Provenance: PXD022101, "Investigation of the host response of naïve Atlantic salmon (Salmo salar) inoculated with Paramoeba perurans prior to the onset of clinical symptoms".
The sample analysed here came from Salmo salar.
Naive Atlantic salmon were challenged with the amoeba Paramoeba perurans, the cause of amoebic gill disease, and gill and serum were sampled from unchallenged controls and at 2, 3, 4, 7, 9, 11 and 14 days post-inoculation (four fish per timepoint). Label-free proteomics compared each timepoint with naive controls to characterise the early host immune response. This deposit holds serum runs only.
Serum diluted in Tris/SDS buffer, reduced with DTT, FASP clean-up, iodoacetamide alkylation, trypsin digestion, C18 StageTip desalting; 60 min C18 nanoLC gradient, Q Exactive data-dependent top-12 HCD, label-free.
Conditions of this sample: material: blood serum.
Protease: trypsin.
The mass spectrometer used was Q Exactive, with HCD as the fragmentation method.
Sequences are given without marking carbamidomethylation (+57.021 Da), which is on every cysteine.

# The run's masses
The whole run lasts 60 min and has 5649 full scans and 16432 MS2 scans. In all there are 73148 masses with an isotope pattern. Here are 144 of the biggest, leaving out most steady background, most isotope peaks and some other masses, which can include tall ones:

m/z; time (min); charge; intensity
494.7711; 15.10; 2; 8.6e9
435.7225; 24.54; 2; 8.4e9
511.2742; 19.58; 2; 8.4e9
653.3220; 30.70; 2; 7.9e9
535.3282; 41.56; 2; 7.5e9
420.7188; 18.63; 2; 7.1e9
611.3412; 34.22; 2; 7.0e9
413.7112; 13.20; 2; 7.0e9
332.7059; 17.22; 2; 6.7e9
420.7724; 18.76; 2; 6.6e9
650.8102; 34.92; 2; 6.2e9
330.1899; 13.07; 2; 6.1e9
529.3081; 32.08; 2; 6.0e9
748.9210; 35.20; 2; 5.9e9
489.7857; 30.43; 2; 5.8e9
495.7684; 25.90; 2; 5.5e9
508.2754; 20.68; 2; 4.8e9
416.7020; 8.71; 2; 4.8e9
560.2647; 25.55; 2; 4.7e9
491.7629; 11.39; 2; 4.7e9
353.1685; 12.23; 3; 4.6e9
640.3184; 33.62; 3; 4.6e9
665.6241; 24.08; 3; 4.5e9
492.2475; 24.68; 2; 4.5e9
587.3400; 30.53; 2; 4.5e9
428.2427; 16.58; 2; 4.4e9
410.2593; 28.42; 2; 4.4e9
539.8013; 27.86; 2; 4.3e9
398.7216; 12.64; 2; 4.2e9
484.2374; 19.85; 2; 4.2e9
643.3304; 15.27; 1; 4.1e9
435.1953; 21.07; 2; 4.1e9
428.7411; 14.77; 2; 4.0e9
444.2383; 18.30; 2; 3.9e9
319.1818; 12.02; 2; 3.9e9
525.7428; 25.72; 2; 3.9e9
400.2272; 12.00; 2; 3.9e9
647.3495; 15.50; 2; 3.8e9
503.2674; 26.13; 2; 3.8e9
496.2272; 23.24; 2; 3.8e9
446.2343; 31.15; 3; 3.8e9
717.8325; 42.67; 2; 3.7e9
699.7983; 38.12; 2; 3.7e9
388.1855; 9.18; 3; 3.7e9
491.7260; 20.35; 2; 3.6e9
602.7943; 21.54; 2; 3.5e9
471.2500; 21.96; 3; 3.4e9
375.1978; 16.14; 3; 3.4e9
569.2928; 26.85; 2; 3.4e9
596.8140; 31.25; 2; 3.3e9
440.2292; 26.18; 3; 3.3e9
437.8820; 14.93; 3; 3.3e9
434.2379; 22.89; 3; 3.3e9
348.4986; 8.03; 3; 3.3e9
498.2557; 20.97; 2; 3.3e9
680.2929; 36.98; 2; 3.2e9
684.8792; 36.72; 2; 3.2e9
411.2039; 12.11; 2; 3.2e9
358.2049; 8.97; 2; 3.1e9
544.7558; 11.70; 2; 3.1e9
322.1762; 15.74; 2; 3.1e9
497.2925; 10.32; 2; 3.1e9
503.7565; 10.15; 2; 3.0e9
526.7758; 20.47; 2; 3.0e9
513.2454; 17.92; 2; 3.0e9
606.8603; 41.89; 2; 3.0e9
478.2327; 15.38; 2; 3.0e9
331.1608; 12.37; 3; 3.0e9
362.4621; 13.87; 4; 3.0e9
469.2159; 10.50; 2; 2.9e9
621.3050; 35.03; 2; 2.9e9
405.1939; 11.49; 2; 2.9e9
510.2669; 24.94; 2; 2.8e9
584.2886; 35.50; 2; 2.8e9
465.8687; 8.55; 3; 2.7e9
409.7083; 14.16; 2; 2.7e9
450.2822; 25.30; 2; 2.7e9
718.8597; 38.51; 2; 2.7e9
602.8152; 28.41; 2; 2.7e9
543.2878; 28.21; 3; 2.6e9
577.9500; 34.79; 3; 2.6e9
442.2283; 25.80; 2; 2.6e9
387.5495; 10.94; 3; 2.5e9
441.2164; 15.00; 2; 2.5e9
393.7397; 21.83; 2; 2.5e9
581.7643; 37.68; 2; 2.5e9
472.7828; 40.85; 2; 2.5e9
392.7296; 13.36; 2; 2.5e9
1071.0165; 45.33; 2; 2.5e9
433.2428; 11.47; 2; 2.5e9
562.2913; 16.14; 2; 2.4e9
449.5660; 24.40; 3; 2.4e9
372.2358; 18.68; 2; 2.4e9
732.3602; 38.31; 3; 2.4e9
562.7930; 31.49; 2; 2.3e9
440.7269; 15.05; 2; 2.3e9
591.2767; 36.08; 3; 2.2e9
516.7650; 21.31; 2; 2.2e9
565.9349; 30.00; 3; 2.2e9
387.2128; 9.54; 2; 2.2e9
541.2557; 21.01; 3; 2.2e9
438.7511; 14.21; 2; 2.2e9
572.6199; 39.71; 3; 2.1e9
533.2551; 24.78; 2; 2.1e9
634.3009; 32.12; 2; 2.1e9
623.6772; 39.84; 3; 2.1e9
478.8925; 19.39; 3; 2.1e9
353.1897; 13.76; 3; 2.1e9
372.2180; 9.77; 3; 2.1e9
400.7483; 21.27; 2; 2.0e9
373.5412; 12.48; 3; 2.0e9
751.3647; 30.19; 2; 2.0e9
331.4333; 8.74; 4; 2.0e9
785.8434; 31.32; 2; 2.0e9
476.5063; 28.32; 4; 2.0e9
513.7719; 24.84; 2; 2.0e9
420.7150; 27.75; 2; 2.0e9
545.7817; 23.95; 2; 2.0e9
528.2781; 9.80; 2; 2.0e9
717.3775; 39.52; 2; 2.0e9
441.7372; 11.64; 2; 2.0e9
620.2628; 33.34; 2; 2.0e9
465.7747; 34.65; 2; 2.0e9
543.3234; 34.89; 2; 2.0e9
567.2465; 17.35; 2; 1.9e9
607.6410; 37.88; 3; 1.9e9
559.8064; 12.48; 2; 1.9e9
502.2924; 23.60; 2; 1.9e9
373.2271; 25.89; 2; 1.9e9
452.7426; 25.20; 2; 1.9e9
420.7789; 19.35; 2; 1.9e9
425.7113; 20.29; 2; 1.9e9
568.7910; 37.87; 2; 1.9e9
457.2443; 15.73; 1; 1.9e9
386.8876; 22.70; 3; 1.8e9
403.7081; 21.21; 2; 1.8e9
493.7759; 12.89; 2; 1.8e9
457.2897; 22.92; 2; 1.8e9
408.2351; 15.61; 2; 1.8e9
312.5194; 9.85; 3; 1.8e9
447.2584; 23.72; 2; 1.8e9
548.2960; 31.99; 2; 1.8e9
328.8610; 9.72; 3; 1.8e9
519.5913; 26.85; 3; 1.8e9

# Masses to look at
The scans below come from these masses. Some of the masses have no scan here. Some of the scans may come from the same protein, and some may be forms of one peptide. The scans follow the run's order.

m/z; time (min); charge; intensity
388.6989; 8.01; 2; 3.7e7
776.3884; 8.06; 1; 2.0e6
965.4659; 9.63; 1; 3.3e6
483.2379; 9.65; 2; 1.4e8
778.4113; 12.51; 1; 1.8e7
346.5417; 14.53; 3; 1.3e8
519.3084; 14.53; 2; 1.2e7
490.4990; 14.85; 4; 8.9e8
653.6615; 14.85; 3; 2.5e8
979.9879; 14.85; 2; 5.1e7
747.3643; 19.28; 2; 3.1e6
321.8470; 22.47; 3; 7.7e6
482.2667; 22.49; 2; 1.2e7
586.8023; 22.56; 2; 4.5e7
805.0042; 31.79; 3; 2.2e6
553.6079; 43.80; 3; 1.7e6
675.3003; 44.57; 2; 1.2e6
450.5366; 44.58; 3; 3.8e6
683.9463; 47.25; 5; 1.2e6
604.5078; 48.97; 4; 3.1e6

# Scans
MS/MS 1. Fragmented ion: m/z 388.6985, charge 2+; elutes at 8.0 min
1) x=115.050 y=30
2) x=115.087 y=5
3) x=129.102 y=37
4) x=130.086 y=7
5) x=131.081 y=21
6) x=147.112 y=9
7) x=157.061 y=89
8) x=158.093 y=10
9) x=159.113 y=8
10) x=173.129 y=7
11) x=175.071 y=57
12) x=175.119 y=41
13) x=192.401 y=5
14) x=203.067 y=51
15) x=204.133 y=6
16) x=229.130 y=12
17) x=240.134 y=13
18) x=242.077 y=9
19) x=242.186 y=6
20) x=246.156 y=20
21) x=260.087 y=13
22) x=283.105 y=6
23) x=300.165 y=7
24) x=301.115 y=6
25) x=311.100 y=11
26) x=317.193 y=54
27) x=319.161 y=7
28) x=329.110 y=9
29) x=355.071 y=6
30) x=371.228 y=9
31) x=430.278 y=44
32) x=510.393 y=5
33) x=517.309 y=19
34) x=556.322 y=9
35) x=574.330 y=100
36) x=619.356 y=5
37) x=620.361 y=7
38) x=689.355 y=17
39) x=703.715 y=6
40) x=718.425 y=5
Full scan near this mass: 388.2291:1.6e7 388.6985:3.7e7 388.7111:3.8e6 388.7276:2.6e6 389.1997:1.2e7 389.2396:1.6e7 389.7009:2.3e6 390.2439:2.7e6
Leading candidate: SDGSLAAR (prob. 0.99)
Identified fragments: y1-NH3 at 158.093; a2 at 175.071; y1 at 175.119; b2 at 203.067; y2-NH3 at 229.130; b3-H2O at 242.077; y2 at 246.156; b3 at 260.087; y3-NH3 at 300.165; y3 at 317.193; b4-H2O at 329.110; y4 at 430.278; y5 at 517.309; y6-H2O at 556.322; y6 at 574.330; y7 at 689.355

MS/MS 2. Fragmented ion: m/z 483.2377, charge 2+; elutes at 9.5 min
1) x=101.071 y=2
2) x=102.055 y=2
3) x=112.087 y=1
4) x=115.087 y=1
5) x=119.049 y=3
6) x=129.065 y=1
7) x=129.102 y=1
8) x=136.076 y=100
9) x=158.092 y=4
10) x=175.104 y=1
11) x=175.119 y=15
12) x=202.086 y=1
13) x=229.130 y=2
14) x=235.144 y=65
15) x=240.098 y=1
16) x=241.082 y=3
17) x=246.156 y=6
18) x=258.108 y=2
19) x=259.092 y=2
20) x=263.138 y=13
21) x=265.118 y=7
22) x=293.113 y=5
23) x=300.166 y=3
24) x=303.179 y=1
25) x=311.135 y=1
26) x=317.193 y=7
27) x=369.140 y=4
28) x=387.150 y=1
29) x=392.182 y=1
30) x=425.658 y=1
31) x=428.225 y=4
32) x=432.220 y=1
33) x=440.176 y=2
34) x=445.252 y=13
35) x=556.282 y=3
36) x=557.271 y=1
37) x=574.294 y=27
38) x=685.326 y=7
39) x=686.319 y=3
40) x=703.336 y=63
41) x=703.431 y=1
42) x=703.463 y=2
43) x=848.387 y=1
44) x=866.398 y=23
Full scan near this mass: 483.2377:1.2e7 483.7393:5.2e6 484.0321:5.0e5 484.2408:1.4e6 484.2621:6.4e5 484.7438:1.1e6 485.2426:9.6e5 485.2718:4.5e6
Leading candidate: VYEEQAAR (prob. 0.99)
Identified fragments: immonium Q at 101.071; immonium E at 102.055; immonium R-NH3 at 112.087; immonium Y at 136.076; y1-NH3 at 158.092; y1 at 175.119; y2-NH3 at 229.130; a2 at 235.144; int EQ-H2O at 240.098; int EE-H2O at 241.082; y2 at 246.156; int EQ at 258.108; int EE at 259.092; b2 at 263.138; int YE-CO at 265.118; int YE at 293.113; y3-NH3 at 300.166; y3 at 317.193; int EEQ-H2O at 369.140; int EEQ at 387.150; b3 at 392.182; y4-NH3 at 428.225; y4 at 445.252; y5-H2O at 556.282; y5-NH3 at 557.271; y5 at 574.294; y6-H2O at 685.326; y6 at 703.336; y7-H2O at 848.387; y7 at 866.398

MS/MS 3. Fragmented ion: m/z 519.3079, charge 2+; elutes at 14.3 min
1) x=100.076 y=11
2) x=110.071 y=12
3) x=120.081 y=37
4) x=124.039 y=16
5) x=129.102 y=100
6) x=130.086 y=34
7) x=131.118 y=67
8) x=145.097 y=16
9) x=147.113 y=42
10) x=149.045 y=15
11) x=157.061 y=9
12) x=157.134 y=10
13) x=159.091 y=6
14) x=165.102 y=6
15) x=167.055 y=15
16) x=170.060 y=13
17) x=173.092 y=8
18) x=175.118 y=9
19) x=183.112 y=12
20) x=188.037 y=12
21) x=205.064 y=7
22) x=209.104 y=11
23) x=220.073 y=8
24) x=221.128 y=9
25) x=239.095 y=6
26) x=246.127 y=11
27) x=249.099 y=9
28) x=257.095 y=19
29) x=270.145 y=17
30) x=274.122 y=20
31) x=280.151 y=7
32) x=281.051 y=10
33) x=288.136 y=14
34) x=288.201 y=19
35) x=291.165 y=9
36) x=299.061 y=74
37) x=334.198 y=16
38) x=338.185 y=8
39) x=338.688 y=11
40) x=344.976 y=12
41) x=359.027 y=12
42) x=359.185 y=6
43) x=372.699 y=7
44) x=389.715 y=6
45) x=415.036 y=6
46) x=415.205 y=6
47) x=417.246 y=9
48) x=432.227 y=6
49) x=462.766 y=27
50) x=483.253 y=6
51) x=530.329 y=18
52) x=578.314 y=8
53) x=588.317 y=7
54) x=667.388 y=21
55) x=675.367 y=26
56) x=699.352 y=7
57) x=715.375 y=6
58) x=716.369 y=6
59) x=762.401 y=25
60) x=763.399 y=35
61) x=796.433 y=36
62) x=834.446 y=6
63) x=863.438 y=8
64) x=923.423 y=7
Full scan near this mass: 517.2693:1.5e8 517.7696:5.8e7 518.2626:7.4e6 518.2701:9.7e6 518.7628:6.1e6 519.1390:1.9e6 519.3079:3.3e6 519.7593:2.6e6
Leading candidate: KIEEHILR (prob. 0.85)
Identified fragments: immonium H at 110.071; y1 at 175.118; y2 at 288.201; y5++ at 334.198; y6-H2O++ at 389.715; y5 at 667.388; y6 at 796.433

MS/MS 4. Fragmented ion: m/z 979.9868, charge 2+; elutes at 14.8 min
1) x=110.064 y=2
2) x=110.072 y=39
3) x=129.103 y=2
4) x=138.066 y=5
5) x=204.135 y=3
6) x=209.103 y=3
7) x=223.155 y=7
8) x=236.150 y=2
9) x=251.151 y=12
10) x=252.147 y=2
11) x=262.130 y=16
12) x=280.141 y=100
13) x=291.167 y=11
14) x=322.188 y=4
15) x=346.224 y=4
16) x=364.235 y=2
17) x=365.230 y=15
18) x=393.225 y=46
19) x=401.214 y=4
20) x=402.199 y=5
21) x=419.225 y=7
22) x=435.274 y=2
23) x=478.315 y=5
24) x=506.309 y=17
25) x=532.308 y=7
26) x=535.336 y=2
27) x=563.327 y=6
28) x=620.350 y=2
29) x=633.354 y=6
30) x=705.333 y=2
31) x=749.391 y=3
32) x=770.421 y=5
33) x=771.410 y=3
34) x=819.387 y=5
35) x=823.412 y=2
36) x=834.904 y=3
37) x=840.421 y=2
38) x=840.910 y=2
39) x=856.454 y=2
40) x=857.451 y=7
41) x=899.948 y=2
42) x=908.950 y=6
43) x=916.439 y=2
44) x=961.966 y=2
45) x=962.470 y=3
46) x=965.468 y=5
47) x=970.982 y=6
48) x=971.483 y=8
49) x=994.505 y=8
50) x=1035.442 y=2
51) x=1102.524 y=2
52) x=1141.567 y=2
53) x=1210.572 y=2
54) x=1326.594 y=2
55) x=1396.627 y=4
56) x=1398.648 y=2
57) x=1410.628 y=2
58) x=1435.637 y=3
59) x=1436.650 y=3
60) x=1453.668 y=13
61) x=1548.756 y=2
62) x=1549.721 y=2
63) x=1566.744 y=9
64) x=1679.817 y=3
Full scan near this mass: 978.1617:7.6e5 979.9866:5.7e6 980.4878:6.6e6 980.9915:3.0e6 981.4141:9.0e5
Leading candidate: AAHLLGGETDHSHTLQSGK (prob. 0.99)
Identified fragments: immonium H at 110.072; y1-H2O at 129.103; y2 at 204.135; int AH at 209.103; int HL-CO at 223.155; int HL at 251.151; a3 at 252.147; b3-H2O at 262.130; b3 at 280.141; y3 at 291.167; int AHL at 322.188; int HLL at 364.235; a4 at 365.230; b4 at 393.225; y4-H2O at 401.214; y4-NH3 at 402.199; y4 at 419.225; int AHLL at 435.274; a5 at 478.315; b5 at 506.309; y5 at 532.308; a6 at 535.336; b6 at 563.327; b7 at 620.350; y6 at 633.354; b14-H2O++ at 705.333; b8 at 749.391; y7 at 770.421; b16++ at 834.904; y16++ at 840.421; y8 at 857.451; y17-H2O++ at 899.948; y17++ at 908.950; b10 at 965.468; parent-H2O++ at 970.982; parent-NH3++ at 971.483; y9 at 994.505; b11 at 1102.524; y11 at 1210.572; y13 at 1396.627; y14-H2O at 1435.637; y14-NH3 at 1436.650; y14 at 1453.668; y15-H2O at 1548.756; y15-NH3 at 1549.721; y15 at 1566.744; y16 at 1679.817

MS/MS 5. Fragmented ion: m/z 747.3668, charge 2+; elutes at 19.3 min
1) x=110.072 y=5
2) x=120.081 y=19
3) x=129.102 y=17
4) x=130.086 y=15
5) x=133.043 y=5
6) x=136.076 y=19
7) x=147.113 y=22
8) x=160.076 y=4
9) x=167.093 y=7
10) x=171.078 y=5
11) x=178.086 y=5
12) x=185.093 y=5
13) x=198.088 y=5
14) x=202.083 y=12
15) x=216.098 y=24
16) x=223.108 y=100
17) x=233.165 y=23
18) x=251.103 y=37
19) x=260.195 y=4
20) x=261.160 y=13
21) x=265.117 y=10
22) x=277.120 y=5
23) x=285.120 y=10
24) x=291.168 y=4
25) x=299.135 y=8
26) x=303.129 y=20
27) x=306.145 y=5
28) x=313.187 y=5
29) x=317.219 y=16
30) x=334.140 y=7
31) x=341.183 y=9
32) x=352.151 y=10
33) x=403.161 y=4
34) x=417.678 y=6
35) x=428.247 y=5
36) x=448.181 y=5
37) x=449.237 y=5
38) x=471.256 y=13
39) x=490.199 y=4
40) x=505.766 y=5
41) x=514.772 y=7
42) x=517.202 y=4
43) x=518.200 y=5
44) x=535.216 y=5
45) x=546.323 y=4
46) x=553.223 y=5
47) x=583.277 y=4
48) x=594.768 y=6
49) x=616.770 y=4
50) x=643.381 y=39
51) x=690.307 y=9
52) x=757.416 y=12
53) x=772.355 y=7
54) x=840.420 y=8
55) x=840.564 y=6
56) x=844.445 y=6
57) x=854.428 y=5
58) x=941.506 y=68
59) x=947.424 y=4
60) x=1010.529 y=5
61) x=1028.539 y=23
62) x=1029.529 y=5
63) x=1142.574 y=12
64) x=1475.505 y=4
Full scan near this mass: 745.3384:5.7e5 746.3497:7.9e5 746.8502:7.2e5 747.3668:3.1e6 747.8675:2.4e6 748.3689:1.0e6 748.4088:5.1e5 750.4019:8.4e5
Leading candidate: SYTNSPSNPTQGLK (prob. 0.99)
Identified fragments: y1-H2O at 129.102; y1-NH3 at 130.086; immonium Y at 136.076; y1 at 147.113; int SP at 185.093; int TN-H2O at 198.088; int NS at 202.083; int TN at 216.098; a2 at 223.108; b2 at 251.103; y2 at 260.195; int YT at 265.117; int TNS-H2O at 285.120; int NSP at 299.135; int TNS at 303.129; y3 at 317.219; b3-H2O at 334.140; b3 at 352.151; y4-NH3 at 428.247; b4-H2O at 448.181; y9++ at 471.256; y10-H2O++ at 505.766; y10++ at 514.772; b5-H2O at 535.216; y5 at 546.323; b5 at 553.223; y6 at 643.381; y7 at 757.416; y8 at 844.445; y9 at 941.506; y10-H2O at 1010.529; y10 at 1028.539; y11 at 1142.574

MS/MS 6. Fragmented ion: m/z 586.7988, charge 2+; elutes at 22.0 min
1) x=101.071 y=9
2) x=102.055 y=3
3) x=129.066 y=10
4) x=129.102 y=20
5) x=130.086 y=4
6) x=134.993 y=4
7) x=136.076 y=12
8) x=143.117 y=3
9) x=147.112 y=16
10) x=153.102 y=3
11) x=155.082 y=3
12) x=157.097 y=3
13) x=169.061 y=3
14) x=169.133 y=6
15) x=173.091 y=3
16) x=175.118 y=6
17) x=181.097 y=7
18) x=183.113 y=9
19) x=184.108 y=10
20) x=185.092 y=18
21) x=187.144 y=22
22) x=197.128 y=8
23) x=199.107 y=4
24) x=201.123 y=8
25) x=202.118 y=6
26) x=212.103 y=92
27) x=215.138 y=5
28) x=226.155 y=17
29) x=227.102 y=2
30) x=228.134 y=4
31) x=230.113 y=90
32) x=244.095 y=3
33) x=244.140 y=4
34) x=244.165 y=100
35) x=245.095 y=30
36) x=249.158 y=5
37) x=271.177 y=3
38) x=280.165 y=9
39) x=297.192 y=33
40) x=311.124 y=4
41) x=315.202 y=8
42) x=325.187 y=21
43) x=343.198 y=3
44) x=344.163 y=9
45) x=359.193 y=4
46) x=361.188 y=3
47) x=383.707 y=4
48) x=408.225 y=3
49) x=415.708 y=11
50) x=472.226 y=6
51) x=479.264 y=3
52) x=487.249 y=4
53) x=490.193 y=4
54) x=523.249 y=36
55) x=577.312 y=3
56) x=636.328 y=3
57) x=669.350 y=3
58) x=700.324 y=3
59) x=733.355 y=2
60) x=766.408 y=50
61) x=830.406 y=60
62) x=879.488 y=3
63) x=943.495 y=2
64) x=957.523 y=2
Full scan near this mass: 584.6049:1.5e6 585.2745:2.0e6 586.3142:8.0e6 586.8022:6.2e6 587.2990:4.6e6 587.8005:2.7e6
Leading candidate: GATLPM[Oxidation]VQDPK (prob. 0.90)
Identified fragments: a2 at 101.071; b2 at 129.066; y1-H2O at 129.102; y1-NH3 at 130.086; y1 at 147.112; int AT-H2O at 155.082; int AT at 173.091; int TL-CO at 187.144; int TL-H2O at 197.128; a3 at 202.118; b3-H2O at 212.103; int TL at 215.138; y2-H2O at 226.155; int VQ at 228.134; b3 at 230.113; int QD at 244.095; y2 at 244.165; int PM[Oxidation] at 245.095; a4 at 315.202; b4-H2O at 325.187; b4 at 343.198; int PM[Oxidation]V at 344.163; y3 at 359.193; y7-CH4SO++ at 383.707; y7++ at 415.708; int PM[Oxidation]VQ at 472.226; y4 at 487.249; int M[Oxidation]VQD at 490.193; y6 at 733.355; y7-CH4SO at 766.408; y7 at 830.406; y8-CH4SO at 879.488; y8 at 943.495

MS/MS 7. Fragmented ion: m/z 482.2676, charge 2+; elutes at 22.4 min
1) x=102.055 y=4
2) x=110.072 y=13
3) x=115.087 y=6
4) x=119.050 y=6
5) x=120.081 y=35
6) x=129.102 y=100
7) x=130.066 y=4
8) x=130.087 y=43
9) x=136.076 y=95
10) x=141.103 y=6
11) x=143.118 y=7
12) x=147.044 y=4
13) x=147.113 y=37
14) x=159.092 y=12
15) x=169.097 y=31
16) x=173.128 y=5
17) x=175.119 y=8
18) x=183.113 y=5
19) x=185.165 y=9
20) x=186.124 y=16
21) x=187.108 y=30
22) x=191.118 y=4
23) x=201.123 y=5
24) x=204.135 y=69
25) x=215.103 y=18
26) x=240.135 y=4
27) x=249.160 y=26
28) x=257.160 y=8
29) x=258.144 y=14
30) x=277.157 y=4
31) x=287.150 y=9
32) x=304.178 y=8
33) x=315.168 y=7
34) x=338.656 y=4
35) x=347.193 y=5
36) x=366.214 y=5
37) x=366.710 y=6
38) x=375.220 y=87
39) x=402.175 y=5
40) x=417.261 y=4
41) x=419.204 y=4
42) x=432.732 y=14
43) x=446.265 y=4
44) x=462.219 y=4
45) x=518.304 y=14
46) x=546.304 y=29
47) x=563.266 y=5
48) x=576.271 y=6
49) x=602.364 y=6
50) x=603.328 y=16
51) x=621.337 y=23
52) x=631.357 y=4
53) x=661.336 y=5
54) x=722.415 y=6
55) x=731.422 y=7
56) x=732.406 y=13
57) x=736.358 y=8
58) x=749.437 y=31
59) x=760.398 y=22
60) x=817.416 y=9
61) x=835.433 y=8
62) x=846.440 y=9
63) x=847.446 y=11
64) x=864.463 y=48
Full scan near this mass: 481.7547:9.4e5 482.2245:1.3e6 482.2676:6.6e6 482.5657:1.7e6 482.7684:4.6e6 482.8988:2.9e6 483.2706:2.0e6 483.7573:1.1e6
Leading candidate: VDFRLEGK (prob. 0.99)
Identified fragments: immonium E at 102.055; immonium F at 120.081; y1-H2O at 129.102; y1-NH3 at 130.087; y1 at 147.113; y2-H2O at 186.124; a2 at 187.108; y2 at 204.135; b2 at 215.103; int FR at 304.178; y3-H2O at 315.168; y6-H2O++ at 366.214; y6-NH3++ at 366.710; y6++ at 375.220; int FRL at 417.261; int DFR at 419.204; y7++ at 432.732; y4 at 446.265; int FRLE at 546.304; y5 at 602.364; b5 at 631.357; y6-H2O at 731.422; y6-NH3 at 732.406; y6 at 749.437; b6 at 760.398; b7 at 817.416; y7-H2O at 846.440; y7 at 864.463

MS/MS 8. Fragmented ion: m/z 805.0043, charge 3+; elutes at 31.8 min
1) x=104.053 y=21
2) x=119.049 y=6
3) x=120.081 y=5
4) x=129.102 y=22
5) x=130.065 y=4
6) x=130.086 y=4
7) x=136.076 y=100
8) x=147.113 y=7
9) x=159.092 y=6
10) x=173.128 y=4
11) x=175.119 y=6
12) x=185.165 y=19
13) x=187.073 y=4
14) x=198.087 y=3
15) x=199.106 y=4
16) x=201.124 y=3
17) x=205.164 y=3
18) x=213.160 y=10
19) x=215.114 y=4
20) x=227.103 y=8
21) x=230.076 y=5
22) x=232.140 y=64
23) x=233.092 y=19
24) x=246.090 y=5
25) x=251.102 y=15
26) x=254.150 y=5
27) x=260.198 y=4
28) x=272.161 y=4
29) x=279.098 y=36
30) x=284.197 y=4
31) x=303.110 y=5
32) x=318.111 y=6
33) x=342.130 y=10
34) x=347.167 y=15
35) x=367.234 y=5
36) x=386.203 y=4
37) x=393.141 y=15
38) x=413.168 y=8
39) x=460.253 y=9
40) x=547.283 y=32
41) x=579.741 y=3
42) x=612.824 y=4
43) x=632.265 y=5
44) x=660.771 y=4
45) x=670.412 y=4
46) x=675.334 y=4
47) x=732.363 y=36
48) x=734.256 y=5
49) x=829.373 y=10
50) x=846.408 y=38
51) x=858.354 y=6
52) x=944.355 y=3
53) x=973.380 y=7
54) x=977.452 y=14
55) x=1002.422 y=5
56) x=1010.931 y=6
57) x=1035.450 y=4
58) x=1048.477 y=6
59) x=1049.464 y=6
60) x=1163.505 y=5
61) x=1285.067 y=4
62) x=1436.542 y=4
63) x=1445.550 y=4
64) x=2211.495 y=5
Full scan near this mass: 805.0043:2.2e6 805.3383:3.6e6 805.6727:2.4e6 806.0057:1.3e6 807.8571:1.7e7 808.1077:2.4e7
Leading candidate: YDNPEDAKDAMDAMNGQSLDGR (prob. 0.99)
Identified fragments: immonium M at 104.053; immonium Y at 136.076; int SL-CO at 173.128; y1 at 175.119; int DA at 187.073; int PE-CO at 199.106; int SL at 201.124; y2-NH3 at 215.114; int PE at 227.103; int DN at 230.076; y2 at 232.140; int MN at 246.090; a2 at 251.102; b2 at 279.098; int MNG at 303.110; int DAM at 318.111; int PED at 342.130; y3 at 347.167; int AKDA at 386.203; b3 at 393.141; int PEDA at 413.168; y4 at 460.253; y5 at 547.283; y6 at 675.334; y7 at 732.363; b6 at 734.256; y8-NH3 at 829.373; y8 at 846.408; y9 at 977.452; y19-NH3++ at 1002.422; y19++ at 1010.931; y10 at 1048.477; y11 at 1163.505; b13 at 1436.542

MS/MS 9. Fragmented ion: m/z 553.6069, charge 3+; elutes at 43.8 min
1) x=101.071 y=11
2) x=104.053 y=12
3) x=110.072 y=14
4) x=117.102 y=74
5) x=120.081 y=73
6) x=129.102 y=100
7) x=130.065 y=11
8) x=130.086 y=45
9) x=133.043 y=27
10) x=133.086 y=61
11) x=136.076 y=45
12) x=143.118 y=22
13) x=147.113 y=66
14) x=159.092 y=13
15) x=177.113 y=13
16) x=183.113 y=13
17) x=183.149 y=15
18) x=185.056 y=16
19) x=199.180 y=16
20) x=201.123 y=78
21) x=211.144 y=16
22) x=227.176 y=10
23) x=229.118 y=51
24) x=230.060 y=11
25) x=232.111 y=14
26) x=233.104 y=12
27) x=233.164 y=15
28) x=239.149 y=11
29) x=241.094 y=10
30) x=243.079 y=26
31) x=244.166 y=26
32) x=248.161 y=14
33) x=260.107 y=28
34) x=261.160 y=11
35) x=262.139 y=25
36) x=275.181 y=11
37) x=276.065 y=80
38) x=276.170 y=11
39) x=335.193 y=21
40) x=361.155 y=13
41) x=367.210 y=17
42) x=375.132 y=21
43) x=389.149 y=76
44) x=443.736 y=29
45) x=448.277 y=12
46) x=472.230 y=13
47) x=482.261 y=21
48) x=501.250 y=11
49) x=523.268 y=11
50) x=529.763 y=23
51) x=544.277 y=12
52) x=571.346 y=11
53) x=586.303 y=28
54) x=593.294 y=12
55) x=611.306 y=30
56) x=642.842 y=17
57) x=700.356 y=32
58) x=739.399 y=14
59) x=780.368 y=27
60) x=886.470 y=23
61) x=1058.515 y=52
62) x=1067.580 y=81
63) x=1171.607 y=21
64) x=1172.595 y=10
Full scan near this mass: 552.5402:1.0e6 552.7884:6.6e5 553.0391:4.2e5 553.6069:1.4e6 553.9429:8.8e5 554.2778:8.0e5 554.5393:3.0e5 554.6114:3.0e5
Leading candidate: VCDLLGDFKEFSTK (prob. 0.99)
Identified fragments: immonium F at 120.081; y1-H2O at 129.102; y1-NH3 at 130.086; immonium C(cam) at 133.043; y1 at 147.113; y3-H2O++ at 159.092; a2 at 232.111; y2 at 248.161; b2 at 260.107; y3 at 335.193; b3 at 375.132; int CDL at 389.149; y7++ at 443.736; y4 at 482.261; y8++ at 501.250; y9++ at 529.763; y10++ at 586.303; y5-H2O at 593.294; y5 at 611.306; y11++ at 642.842; y12++ at 700.356; y6 at 739.399; y13++ at 780.368; y7 at 886.470; y9 at 1058.515; y10 at 1171.607

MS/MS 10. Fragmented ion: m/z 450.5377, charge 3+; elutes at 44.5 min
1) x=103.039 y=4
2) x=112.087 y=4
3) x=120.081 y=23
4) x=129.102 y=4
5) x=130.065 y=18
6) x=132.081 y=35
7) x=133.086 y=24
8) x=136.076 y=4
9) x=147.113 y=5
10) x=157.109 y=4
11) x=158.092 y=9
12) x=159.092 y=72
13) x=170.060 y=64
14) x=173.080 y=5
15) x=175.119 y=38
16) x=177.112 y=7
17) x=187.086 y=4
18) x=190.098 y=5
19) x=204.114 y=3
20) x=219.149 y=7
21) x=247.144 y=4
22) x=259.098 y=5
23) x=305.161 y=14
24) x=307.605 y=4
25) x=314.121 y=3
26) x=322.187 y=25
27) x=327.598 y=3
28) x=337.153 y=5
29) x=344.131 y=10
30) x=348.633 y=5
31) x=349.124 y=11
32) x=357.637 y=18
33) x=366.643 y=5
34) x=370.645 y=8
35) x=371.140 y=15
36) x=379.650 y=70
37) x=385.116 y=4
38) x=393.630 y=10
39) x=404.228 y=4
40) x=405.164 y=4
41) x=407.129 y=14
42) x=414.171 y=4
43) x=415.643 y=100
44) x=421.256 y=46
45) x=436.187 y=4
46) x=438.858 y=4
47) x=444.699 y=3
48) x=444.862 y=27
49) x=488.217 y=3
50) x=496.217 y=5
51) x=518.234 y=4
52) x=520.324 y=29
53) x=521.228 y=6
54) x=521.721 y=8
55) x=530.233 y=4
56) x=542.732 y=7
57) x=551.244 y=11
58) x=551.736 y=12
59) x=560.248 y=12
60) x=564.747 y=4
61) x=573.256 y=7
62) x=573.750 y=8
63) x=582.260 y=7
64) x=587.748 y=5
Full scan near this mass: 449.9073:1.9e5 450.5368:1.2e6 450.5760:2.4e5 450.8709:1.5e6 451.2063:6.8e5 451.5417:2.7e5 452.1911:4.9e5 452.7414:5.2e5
Leading candidate: WQFNTDVVFR, carrying a calcium ion in place of two protons (+37.947 Da) at an undetermined site (prob. 0.90)
Identified fragments: immonium R-NH3 at 112.087; immonium F at 120.081; y1-H2O at 157.109; y1-NH3 at 158.092; immonium W at 159.092; y1 at 175.119; y2-NH3 at 305.161; y2 at 322.187; y5++ at 337.153; y3-NH3 at 404.228; y3 at 421.256; y7-NH3++ at 436.187; y7++ at 444.699; parent-NH3+++ at 444.862; y8++ at 518.234; y4 at 520.324; y9-H2O++ at 573.256; y9-NH3++ at 573.750; y9++ at 582.260

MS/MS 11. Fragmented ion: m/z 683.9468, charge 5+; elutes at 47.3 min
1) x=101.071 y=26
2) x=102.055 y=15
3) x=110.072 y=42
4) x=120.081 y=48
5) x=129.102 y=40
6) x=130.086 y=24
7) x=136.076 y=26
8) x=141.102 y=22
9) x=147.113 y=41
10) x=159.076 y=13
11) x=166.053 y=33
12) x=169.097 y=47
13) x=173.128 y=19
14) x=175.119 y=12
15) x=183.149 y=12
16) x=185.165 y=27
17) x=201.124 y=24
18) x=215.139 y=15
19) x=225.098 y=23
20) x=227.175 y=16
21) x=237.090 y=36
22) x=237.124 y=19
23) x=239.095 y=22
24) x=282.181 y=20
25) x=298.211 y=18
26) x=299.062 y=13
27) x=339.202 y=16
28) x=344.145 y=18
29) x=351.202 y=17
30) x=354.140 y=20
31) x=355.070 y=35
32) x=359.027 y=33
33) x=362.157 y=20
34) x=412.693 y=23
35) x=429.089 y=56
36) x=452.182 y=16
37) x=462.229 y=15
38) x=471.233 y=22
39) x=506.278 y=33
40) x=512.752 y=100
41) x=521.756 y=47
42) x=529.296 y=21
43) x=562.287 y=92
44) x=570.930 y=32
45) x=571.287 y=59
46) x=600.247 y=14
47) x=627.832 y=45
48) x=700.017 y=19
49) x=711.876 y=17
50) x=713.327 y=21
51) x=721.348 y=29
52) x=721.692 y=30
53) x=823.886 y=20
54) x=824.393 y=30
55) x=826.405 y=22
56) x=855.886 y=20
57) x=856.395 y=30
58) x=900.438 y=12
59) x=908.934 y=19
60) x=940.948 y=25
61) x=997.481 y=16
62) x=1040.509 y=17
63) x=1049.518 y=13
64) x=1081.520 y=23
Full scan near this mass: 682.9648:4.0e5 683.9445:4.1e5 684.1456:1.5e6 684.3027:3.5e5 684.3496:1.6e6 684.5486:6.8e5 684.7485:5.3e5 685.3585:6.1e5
Leading candidate: SHHPPQGTVTVLPALGLPM[Oxidation]TLPSFPEQPVGEK with a calcium ion in place of two protons (+37.947 Da); the site is not settled (prob. 0.30)
Identified fragments: immonium Q at 101.071; immonium E at 102.055; immonium H at 110.072; immonium F at 120.081; y1-H2O at 129.102; y1-NH3 at 130.086; int PA-CO at 141.102; y1 at 147.113; int GT at 159.076; int PA at 169.097; int TV-CO at 173.128; int TV at 201.124; int TL at 215.139; b2 at 225.098; int LPA at 282.181; int PALG at 339.202; b3-H2O at 344.145; b3 at 362.157; b8-H2O++ at 412.693; b9-H2O++ at 462.229; b9++ at 471.233; b10-H2O++ at 512.752; b10++ at 521.756; y5 at 529.296; b11-H2O++ at 562.287; b11++ at 571.287; b12++ at 627.832; b14++ at 711.876; y15-CH4SO++ at 823.886; y15-CH4SO++ M+1 at 824.393; y15++ at 855.886; y15++ M+1 at 856.395; y17++ at 940.948; y18++ at 997.481; y20++ at 1081.520

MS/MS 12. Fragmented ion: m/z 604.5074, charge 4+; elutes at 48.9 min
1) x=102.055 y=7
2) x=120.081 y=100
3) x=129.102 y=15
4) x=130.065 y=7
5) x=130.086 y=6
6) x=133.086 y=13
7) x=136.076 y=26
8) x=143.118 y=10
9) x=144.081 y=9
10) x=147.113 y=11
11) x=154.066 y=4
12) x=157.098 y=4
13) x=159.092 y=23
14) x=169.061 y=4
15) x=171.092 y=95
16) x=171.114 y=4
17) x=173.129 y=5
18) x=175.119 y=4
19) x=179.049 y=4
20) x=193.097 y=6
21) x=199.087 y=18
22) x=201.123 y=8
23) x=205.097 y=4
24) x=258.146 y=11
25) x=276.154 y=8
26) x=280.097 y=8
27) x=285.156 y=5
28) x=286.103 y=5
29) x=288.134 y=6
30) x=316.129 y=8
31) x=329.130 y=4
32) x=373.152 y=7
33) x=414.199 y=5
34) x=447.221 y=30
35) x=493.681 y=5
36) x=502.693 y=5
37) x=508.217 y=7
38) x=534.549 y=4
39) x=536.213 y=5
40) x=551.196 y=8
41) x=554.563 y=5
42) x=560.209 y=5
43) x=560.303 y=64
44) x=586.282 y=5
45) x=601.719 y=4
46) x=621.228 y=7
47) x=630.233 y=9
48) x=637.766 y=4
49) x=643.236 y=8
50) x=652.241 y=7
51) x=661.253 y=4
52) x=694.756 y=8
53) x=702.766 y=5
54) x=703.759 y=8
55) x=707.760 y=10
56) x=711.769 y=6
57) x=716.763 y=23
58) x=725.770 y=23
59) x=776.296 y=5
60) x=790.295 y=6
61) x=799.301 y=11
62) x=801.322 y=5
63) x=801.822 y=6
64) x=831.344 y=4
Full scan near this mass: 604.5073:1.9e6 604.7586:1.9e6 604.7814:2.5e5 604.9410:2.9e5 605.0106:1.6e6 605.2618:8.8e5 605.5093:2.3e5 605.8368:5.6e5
Leading candidate: unknown

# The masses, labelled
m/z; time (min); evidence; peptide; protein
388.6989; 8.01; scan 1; SDGSLAAR; Biotinidase (A0A1S3M651)
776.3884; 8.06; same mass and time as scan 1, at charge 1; SDGSLAAR; Biotinidase (A0A1S3M651)
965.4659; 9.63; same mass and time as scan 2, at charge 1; VYEEQAAR; Biotinidase (A0A1S3M651)
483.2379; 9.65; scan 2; VYEEQAAR; Biotinidase (A0A1S3M651)
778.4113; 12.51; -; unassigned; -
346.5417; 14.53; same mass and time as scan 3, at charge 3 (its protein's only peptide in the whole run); KIEEHILR; pagr1 (rests on one peptide)
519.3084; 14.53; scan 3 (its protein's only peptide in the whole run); KIEEHILR; pagr1 (rests on one peptide)
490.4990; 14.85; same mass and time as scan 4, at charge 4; AAHLLGGETDHSHTLQSGK; fetub
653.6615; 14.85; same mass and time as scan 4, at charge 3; AAHLLGGETDHSHTLQSGK; fetub
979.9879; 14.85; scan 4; AAHLLGGETDHSHTLQSGK; fetub
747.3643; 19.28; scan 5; SYTNSPSNPTQGLK; a variant or close relative of adss1c
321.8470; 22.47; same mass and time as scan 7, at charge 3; VDFRLEGK; a variant or close relative of Biotinidase (A0A1S3M651)
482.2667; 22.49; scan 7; VDFRLEGK; a variant or close relative of Biotinidase (A0A1S3M651)
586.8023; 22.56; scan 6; GATLPM[Oxidation]VQDPK; fetub
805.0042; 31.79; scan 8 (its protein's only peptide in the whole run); YDNPEDAKDAMDAMNGQSLDGR; Hyperosmotic glycine rich protein (Q7ZYV6) (rests on one peptide)
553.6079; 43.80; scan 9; VCDLLGDFKEFSTK; adss1c
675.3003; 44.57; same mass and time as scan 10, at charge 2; WQFNTDVVFR and a calcium ion in place of two protons (+37.947 Da), position not fixed by the fragments; Biotinidase (A0A1S3M651)
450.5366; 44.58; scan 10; WQFNTDVVFR and a calcium ion in place of two protons (+37.947 Da), position not fixed by the fragments; Biotinidase (A0A1S3M651)
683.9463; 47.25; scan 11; SHHPPQGTVTVLPALGLPM[Oxidation]TLPSFPEQPVGEK, carrying a calcium ion in place of two protons (+37.947 Da) at an undetermined site (only a guess); fetub, if the peptide is right
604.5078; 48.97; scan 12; unassigned; -

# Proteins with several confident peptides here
- Scans 1, 2, 7 and 10: 4 peptides of Biotinidase (LOC106570600, A0A1S3M651) or of its close relatives.
- Scans 4 and 6: 2 peptides of Fetuin B (fetub, A0A1S3KK24). These scans cover residues 265-283 and 460-470 of its 515 residues. Scan 11 may belong here too.
- Scans 5 and 9: 2 peptides of Adenylosuccinate synthetase isozyme 1 C (adss1c, B5DGM4) or of its close relatives.